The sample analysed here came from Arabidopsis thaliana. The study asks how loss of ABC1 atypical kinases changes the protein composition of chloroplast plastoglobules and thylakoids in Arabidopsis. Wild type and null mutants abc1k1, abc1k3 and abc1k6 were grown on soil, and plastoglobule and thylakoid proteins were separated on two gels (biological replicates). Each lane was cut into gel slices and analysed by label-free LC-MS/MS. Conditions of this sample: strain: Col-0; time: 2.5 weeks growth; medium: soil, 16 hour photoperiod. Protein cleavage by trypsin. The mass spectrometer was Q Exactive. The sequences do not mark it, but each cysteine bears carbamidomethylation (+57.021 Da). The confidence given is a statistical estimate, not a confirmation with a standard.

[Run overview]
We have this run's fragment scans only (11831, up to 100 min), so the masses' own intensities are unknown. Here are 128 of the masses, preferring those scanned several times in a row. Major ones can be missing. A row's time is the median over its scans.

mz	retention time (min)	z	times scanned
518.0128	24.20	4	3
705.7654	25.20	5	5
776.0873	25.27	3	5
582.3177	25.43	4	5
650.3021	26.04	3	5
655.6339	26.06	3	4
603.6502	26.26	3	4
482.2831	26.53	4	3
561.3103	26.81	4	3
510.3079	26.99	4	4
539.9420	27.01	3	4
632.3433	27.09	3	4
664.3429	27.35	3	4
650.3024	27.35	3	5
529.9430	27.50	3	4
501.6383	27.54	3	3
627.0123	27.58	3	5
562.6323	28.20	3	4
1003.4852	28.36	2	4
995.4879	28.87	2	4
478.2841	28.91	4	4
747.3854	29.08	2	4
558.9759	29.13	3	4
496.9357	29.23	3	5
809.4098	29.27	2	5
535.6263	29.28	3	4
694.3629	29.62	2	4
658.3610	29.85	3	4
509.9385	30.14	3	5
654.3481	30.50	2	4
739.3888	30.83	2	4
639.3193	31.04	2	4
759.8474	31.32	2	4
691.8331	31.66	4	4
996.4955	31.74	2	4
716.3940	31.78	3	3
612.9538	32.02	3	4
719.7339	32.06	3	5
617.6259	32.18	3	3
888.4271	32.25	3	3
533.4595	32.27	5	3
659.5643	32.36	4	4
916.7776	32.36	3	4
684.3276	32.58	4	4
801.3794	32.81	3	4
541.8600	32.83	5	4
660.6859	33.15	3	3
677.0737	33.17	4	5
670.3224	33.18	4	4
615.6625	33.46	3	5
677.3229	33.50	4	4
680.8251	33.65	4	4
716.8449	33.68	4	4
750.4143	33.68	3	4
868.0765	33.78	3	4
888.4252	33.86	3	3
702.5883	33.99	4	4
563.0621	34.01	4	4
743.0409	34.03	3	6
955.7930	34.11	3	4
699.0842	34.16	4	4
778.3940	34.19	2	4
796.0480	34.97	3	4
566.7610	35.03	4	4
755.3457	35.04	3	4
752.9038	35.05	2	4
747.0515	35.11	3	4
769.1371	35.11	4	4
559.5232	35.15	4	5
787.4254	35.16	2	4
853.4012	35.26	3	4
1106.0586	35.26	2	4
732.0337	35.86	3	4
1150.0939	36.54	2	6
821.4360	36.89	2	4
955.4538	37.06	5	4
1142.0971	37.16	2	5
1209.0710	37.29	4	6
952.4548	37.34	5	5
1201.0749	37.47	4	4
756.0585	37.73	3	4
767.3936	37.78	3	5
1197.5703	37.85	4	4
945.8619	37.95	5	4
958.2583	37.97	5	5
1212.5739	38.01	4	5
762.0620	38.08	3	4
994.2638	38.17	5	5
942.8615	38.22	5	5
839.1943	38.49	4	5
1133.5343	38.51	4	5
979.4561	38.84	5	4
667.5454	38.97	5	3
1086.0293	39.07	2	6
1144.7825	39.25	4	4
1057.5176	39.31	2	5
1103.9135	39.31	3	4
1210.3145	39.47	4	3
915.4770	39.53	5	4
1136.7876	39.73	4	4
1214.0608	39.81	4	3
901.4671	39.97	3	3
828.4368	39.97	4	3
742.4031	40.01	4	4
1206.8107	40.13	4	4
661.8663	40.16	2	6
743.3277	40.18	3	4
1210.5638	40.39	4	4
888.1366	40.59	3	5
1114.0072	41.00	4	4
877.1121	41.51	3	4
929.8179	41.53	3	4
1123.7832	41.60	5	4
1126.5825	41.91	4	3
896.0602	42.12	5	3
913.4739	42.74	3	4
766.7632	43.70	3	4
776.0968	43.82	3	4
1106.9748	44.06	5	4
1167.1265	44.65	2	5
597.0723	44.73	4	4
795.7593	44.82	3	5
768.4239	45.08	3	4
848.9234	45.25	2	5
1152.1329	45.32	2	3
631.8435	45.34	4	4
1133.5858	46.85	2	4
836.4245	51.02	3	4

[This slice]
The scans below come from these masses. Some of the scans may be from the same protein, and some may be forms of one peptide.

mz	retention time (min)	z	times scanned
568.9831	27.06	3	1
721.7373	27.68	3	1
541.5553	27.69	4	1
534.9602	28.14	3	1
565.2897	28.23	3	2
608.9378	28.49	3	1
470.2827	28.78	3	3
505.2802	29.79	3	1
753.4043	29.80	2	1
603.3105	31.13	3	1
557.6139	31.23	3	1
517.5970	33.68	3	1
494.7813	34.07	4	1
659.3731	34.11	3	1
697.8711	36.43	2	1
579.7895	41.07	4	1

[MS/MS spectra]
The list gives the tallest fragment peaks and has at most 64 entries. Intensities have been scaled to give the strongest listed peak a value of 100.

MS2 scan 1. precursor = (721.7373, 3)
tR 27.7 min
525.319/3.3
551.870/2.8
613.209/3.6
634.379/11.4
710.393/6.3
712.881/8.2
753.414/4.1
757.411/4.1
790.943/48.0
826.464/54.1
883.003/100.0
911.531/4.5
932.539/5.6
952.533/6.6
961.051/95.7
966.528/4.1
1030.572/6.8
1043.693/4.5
Assignments:
m/z 525.319: y5
m/z 634.379: y12(2+)
m/z 790.943: y15(2+)
m/z 826.464: y16(2+)
m/z 883.003: y17(2+)
m/z 911.531: y9
m/z 932.539: y18(2+)
m/z 952.533: y19-NH3(2+)
m/z 961.051: y19(2+)
Hits:
- NQGVIAPTDRTVVVSTAHGLK (90%)
From: Threonine synthase 1, chloroplastic (TS1, Q9S7B5)

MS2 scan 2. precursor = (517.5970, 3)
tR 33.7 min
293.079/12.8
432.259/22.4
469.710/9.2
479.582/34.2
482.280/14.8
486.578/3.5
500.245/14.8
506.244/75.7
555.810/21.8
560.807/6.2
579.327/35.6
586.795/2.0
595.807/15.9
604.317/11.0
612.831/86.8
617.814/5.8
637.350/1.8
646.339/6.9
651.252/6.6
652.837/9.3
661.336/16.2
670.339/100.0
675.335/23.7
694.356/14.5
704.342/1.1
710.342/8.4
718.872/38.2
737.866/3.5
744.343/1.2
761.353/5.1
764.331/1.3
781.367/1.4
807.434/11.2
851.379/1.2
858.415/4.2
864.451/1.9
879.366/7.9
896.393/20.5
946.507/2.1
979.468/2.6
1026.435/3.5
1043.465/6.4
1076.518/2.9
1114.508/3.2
Assignments:
m/z 432.259: y4
m/z 479.582: y12(3+)
m/z 482.280: y8(2+)
m/z 555.810: y9(2+)
m/z 579.327: y5
m/z 604.317: y10-NH3(2+)
m/z 612.831: y10(2+)
m/z 661.336: y11-H2O(2+)
m/z 670.339: y11(2+)
m/z 694.356: y6
m/z 718.872: y12(2+)
m/z 744.343: b6
m/z 807.434: y7
m/z 946.507: y8-NH3
Hits:
- NPDNFRLDFAVSR (99%)
From: Ferredoxin--NADP reductase, leaf isozyme 1, chloroplastic (LFNR1, Q9FKW6)

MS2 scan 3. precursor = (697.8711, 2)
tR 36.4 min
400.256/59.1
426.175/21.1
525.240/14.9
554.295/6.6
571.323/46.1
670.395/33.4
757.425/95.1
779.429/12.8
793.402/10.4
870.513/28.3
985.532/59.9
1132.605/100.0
Assignments:
m/z 400.256: y4
m/z 525.240: b4
m/z 554.295: y6-NH3
m/z 571.323: y6
m/z 670.395: y7
m/z 757.425: y8
m/z 870.513: y9
m/z 985.532: y10
m/z 1132.605: y11
Hits:
- VYFDISVGNPVGK (99%)
From: Photosynthetic NDH subunit of lumenal location 5, chloroplastic (PNSL5, Q9ASS6)

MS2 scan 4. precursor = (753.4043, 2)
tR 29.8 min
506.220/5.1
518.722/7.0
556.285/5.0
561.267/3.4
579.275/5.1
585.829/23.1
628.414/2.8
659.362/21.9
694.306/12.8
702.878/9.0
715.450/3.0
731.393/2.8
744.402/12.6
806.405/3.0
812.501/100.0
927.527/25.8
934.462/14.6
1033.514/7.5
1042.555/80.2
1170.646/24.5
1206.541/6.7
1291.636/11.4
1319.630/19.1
Assignments:
m/z 561.267: b5-H2O
m/z 579.275: b5
m/z 585.829: y10(2+)
m/z 628.414: y5
m/z 659.362: y11(2+)
m/z 694.306: b6
m/z 702.878: y12(2+)
m/z 715.450: y6
m/z 744.402: prec-H2O(2+)
m/z 812.501: y7
m/z 927.527: y8
m/z 1042.555: y9
m/z 1170.646: y10
Hits:
- TSFKDDPSLQIVR (99%)
From: Uncharacterized protein At2g34460, chloroplastic (At2g34460, Q8H124)

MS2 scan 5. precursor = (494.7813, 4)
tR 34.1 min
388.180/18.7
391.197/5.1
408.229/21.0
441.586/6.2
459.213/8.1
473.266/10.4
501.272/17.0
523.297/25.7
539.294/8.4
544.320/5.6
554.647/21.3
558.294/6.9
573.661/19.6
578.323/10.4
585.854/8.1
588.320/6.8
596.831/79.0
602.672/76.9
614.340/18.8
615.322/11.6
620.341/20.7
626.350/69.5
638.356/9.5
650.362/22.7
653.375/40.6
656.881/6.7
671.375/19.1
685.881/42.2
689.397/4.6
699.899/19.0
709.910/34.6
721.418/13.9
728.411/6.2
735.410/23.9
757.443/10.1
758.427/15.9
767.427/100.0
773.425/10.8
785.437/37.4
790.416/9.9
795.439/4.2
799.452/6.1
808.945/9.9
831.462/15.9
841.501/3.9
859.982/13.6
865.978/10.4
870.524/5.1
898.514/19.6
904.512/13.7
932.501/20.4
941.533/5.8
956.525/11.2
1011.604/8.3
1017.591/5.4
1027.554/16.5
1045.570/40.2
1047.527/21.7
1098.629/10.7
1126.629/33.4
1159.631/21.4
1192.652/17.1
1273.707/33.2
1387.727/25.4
Assignments:
m/z 391.197: y3-NH3
m/z 408.229: y3
m/z 523.297: y9(2+)
m/z 554.647: y14(3+)
m/z 558.294: b6
m/z 573.661: y15(3+)
m/z 578.323: y5
m/z 588.320: y10-NH3(2+)
m/z 596.831: y10(2+)
m/z 602.672: y16(3+)
m/z 626.350: y17(3+)
m/z 653.375: y11(2+)
m/z 671.375: b7
m/z 699.899: b13(2+)
m/z 709.910: y12(2+)
m/z 735.410: b14(2+)
m/z 758.427: y13-H2O(2+)
m/z 767.427: y13(2+)
m/z 790.416: y7
m/z 831.462: y14(2+)
m/z 859.982: y15(2+)
m/z 1027.554: y9-H2O
m/z 1045.570: y9
m/z 1192.652: y10
Hits:
- VASGKDLLFVRPDAVFNK (99%)
From: glucose-6-phosphate 1-epimerase (At5g66530, Q9FJY6)

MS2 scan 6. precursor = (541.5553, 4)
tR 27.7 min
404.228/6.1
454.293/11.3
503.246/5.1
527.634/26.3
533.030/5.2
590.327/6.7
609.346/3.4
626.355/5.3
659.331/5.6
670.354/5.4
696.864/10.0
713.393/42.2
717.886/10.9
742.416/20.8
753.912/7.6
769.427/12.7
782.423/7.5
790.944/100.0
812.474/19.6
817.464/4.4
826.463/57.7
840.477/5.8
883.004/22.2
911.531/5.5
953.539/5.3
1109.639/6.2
The same neutral mass as scan 1, at another charge and at about the same time. The peaks in common include scan 1's y9, y15(2+), y16(2+) and y17(2+).
Assignments:
m/z 527.634: y15(3+)
m/z 609.346: y6-NH3
m/z 626.355: y6
m/z 670.354: PTDRTV internal
m/z 713.393: y7
m/z 742.416: y14(2+)
m/z 769.427: b15(2+)
m/z 782.423: y15-NH3(2+)
m/z 790.944: y15(2+)
m/z 812.474: y8
m/z 817.464: y16-H2O(2+)
m/z 826.463: y16(2+)
m/z 883.004: y17(2+)
m/z 911.531: y9
Hits:
- NQGVIAPTDRTVVVSTAHGLK (90%)
From: Threonine synthase 1, chloroplastic (TS1, Q9S7B5)

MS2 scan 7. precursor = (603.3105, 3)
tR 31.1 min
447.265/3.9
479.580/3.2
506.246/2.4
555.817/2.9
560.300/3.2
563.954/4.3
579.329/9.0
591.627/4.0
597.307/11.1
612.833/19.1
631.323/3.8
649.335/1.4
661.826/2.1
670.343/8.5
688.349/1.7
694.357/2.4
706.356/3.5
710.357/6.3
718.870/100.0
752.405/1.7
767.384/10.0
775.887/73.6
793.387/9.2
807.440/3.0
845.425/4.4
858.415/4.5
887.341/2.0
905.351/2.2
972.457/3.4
Compared with scan 2, this peptide measures about 257.14 Da heavier. Shared peaks include that scan's y5, y6, y7, y9(2+), y10(2+), y11(2+), y12(2+) and y12(3+).
Assignments:
m/z 479.580: y12(3+)
m/z 555.817: y9(2+)
m/z 560.300: y14(3+)
m/z 579.329: y5
m/z 597.307: prec-H2O(3+)
m/z 612.833: y10(2+)
m/z 661.826: y11-NH3(2+)
m/z 670.343: y11(2+)
m/z 694.357: y6
m/z 710.357: y12-NH3(2+)
m/z 718.870: y12(2+)
m/z 767.384: y13-NH3(2+)
m/z 775.887: y13(2+)
m/z 807.440: y7
Hits:
- EKNPDNFRLDFAVSR (99%)
From: Ferredoxin--NADP reductase, leaf isozyme 1, chloroplastic (LFNR1, Q9FKW6)

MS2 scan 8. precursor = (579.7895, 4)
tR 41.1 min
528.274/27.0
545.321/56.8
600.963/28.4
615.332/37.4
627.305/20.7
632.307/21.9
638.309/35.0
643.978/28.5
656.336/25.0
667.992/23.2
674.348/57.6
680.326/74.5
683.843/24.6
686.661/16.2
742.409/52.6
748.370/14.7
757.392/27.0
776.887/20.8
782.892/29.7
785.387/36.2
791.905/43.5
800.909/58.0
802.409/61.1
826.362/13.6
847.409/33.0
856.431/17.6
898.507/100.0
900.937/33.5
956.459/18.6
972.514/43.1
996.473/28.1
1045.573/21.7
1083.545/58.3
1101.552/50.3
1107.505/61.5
Assignments:
m/z 528.274: y4-NH3
m/z 600.963: y15(3+)
m/z 627.305: y10(2+)
m/z 643.978: y16(3+)
m/z 656.336: y5-H2O
m/z 674.348: y5
m/z 683.843: y11(2+)
m/z 748.370: y12-H2O(2+)
m/z 757.392: y12(2+)
m/z 785.387: y6-NH3
m/z 791.905: y13-H2O(2+)
m/z 800.909: y13(2+)
m/z 802.409: y6
m/z 856.431: y14-H2O(2+)
m/z 900.937: y15(2+)
m/z 956.459: y16-H2O(2+)
m/z 972.514: y8
m/z 1107.505: y9-H2O
Hits:
- TLTAEAESFLKEGIQEQLER with an aluminium ion in place of three protons (+23.958 Da); the site is not settled (40%)
From: ATP synthase subunit alpha, chloroplastic (atpA, P56757), if the peptide is right

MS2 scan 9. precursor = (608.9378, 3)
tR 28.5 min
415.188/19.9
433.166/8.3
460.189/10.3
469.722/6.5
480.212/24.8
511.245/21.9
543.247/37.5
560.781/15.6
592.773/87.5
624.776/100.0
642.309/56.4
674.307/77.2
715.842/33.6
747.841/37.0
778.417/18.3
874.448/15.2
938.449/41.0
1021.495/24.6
Assignments:
m/z 460.189: b4-H2O
m/z 469.722: y8(2+)
m/z 480.212: y4
m/z 511.245: y9-CH4SO(2+)
m/z 543.247: y9(2+)
m/z 592.773: y10-CH4SO(2+)
m/z 624.776: y10(2+)
m/z 642.309: y11-CH4SO(2+)
m/z 674.307: y11(2+)
m/z 715.842: y12-CH4SO(2+)
m/z 747.841: y12(2+)
m/z 778.417: y7
m/z 874.448: y8-CH4SO
m/z 938.449: y8
Hits:
- DNTFVYM(ox)CGLKGM(ox)EK (99%)
From: Ferredoxin--NADP reductase, leaf isozyme 1, chloroplastic (LFNR1, Q9FKW6) (or a close relative)

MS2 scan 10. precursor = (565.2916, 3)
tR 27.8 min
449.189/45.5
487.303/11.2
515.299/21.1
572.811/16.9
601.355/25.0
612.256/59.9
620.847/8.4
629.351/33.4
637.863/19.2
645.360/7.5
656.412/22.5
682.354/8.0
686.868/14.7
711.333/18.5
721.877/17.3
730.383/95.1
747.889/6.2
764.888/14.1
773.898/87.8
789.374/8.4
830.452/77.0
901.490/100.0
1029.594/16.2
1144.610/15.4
Assignments:
m/z 487.303: y4
m/z 515.299: y9(2+)
m/z 572.811: y10(2+)
m/z 620.847: y11-NH3(2+)
m/z 629.351: y11(2+)
m/z 686.868: y12(2+)
m/z 721.877: y13-NH3(2+)
m/z 730.383: y13(2+)
m/z 764.888: y14-H2O(2+)
m/z 773.898: y14(2+)
m/z 830.452: y7
m/z 901.490: y8
m/z 1029.594: y9
m/z 1144.610: y10
Hits:
- FSSDLDKATQNQLAR (99%)
From: ATP synthase subunit alpha, chloroplastic (atpA, P56757)

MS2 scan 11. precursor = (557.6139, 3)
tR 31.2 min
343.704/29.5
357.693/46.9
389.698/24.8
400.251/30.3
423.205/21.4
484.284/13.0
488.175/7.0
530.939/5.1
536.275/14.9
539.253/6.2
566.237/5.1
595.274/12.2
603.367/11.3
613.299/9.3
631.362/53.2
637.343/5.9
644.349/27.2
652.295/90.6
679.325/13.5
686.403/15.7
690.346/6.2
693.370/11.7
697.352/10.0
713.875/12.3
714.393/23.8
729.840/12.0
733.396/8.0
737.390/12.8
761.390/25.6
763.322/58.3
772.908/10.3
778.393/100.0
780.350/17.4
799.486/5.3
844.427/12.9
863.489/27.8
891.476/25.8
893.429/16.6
Assignments:
m/z 389.698: b6(2+)
m/z 484.284: b4
m/z 566.237: RDFM(ox) internal
m/z 595.274: y5
m/z 631.362: b5
m/z 652.295: y6
m/z 714.393: b6-CH4SO
m/z 729.840: y12(2+)
m/z 763.322: y7-NH3
m/z 778.393: b6
m/z 780.350: y7
m/z 891.476: b7
m/z 893.429: y8
Hits:
- VIRDFM(ox)IQGGDFEK (99%)
From: Photosynthetic NDH subunit of lumenal location 5, chloroplastic (PNSL5, Q9ASS6)

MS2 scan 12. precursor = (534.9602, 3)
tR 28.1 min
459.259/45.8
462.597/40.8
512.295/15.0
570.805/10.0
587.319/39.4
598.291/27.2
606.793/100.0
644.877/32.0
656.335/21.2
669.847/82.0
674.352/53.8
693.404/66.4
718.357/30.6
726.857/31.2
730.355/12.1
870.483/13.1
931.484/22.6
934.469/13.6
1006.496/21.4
Assignments:
m/z 459.259: y5
m/z 512.295: y6-H2O
m/z 587.319: y7
m/z 644.877: y13(2+)
m/z 656.335: y8-H2O
m/z 674.352: y8
m/z 693.404: y14(2+)
m/z 934.469: y10
Hits:
- SEPLKIM(ox)ISGAPASGK at M+1 (90%)
From: Adenylate kinase 2, chloroplastic (At5g47840, Q9FIJ7)

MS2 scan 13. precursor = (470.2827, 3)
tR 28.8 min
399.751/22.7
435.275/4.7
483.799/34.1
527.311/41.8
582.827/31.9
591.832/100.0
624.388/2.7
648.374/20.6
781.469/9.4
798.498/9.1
Assignments:
m/z 399.751: y7(2+)
m/z 435.275: y8(2+)
m/z 483.799: y9(2+)
m/z 527.311: y10(2+)
m/z 582.827: y11-H2O(2+)
m/z 591.832: y11(2+)
m/z 648.374: y12(2+)
m/z 781.469: y7-NH3
m/z 798.498: y7
Hits:
- LIESPAPGIISRR (99%)
From: ATP synthase subunit alpha, chloroplastic (atpA, P56757)

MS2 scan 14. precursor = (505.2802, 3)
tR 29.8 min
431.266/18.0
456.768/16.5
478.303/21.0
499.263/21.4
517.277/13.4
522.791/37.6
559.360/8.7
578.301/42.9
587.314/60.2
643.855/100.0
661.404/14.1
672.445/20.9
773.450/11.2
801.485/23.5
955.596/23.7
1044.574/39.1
Assignments:
m/z 431.266: y4
m/z 456.768: y8-NH3(2+)
m/z 522.791: y9(2+)
m/z 559.360: y5
m/z 578.301: y10-H2O(2+)
m/z 587.314: y10(2+)
m/z 643.855: y11(2+)
m/z 672.445: y6
m/z 801.485: y7
m/z 1044.574: y9
Hits:
- NILEDQELKNAVK (99%)
From: Monothiol glutaredoxin-S15, mitochondrial (GRXS15, Q8LBK6)

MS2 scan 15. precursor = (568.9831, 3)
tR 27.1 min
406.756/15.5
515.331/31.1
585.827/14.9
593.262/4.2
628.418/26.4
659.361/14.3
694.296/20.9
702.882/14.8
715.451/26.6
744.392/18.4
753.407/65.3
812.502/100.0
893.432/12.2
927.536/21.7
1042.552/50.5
Relative to scan 4, this peptide measures about 199.13 Da heavier. The peaks in common include that scan's y5, y6, y7, y8, y9, y10(2+), y11(2+) and y12(2+). Shifted by that mass: scan 4's b6 to 893.432 (b8 here).
Assignments:
m/z 406.756: y7(2+)
m/z 515.331: y4
m/z 585.827: y10(2+)
m/z 628.418: y5
m/z 659.361: y11(2+)
m/z 702.882: y12(2+)
m/z 715.451: y6
m/z 744.392: y13-H2O(2+)
m/z 753.407: y13(2+)
m/z 812.502: y7
m/z 893.432: b8
m/z 927.536: y8
m/z 1042.552: y9
Hits:
- AKTSFKDDPSLQIVR (99%)
From: Uncharacterized protein At2g34460, chloroplastic (At2g34460, Q8H124)

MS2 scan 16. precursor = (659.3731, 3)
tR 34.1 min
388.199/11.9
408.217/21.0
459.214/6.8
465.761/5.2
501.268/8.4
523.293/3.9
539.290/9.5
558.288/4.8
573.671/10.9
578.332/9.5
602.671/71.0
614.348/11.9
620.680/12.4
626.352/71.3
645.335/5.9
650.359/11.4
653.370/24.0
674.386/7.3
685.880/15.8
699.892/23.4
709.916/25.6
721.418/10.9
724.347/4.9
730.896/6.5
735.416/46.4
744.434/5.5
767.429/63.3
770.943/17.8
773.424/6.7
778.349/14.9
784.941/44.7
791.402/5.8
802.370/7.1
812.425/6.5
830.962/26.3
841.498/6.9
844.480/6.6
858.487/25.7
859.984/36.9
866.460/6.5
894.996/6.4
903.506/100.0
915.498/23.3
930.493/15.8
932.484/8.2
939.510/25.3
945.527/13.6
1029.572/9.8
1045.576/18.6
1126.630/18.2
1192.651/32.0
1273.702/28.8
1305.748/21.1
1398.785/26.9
The same neutral mass as scan 5, at another charge and at about the same time. Shared peaks include that scan's y9(2+), y10, y11(2+), y12(2+), y13(2+), y15(2+), y16(3+) and y17(3+).
Assignments:
m/z 408.217: y3
m/z 523.293: y9(2+)
m/z 558.288: b6
m/z 578.332: y5
m/z 602.671: y16(3+)
m/z 626.352: y17(3+)
m/z 653.370: y11(2+)
m/z 699.892: b13(2+)
m/z 709.916: y12(2+)
m/z 735.416: b14(2+)
m/z 767.429: y13(2+)
m/z 784.941: b15(2+)
m/z 858.487: b16(2+)
m/z 859.984: y15(2+)
m/z 894.996: y16-NH3(2+)
m/z 903.506: y16(2+)
m/z 915.498: b17(2+)
m/z 930.493: y17-NH3(2+)
m/z 1045.576: y9
m/z 1192.651: y10
m/z 1305.748: y11
m/z 1398.785: b13
Hits:
- VASGKDLLFVRPDAVFNK (99%)
From: glucose-6-phosphate 1-epimerase (At5g66530, Q9FJY6)

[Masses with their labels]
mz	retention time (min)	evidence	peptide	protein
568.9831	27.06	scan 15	AKTSFKDDPSLQIVR	At2g34460
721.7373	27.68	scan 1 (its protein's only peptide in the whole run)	NQGVIAPTDRTVVVSTAHGLK	TS1 (rests on one peptide)
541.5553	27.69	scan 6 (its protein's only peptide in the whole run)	NQGVIAPTDRTVVVSTAHGLK	TS1 (rests on one peptide)
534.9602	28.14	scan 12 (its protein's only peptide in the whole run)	SEPLKIM(ox)ISGAPASGK at M+1	At5g47840 (rests on one peptide)
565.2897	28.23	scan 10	FSSDLDKATQNQLAR	atpA
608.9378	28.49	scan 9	DNTFVYM(ox)CGLKGM(ox)EK	LFNR1 (or a close relative)
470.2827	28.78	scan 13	LIESPAPGIISRR	atpA
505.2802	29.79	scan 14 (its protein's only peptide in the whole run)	NILEDQELKNAVK	GRXS15 (rests on one peptide)
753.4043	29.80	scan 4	TSFKDDPSLQIVR	At2g34460
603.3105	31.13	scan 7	EKNPDNFRLDFAVSR	LFNR1
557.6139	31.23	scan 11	VIRDFM(ox)IQGGDFEK	PNSL5
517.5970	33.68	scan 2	NPDNFRLDFAVSR	LFNR1
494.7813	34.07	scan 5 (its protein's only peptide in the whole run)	VASGKDLLFVRPDAVFNK	glucose-6-phosphate 1-epimerase (Q9FJY6) (rests on one peptide)
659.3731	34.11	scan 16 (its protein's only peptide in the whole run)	VASGKDLLFVRPDAVFNK	glucose-6-phosphate 1-epimerase (Q9FJY6) (rests on one peptide)
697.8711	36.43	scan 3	VYFDISVGNPVGK	PNSL5
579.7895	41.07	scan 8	TLTAEAESFLKEGIQEQLER plus an aluminium ion in place of three protons (+23.958 Da), site not determined (only a guess)	atpA, if the peptide is right

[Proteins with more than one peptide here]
- Scans 2, 7 and 9: 3 peptides of Ferredoxin--NADP reductase, leaf isozyme 1, chloroplastic (LFNR1, Q9FKW6). These scans cover residues 267-281 and 311-325 of its 360 residues. 1 of the peptides could also come from a close relative.
- Scans 3 and 11: 2 peptides of Photosynthetic NDH subunit of lumenal location 5, chloroplastic (PNSL5, Q9ASS6). These scans cover residues 92-104 and 145-158 of its 259 residues.
- Scans 4 and 15: 2 peptides of Uncharacterized protein At2g34460, chloroplastic (At2g34460, Q8H124). These scans cover residues 83-97 of its 280 residues.
- Scans 10 and 13: 2 peptides of ATP synthase subunit alpha, chloroplastic (atpA, P56757). These scans cover residues 129-141 and 399-413 of its 507 residues. Scan 8 may belong here too.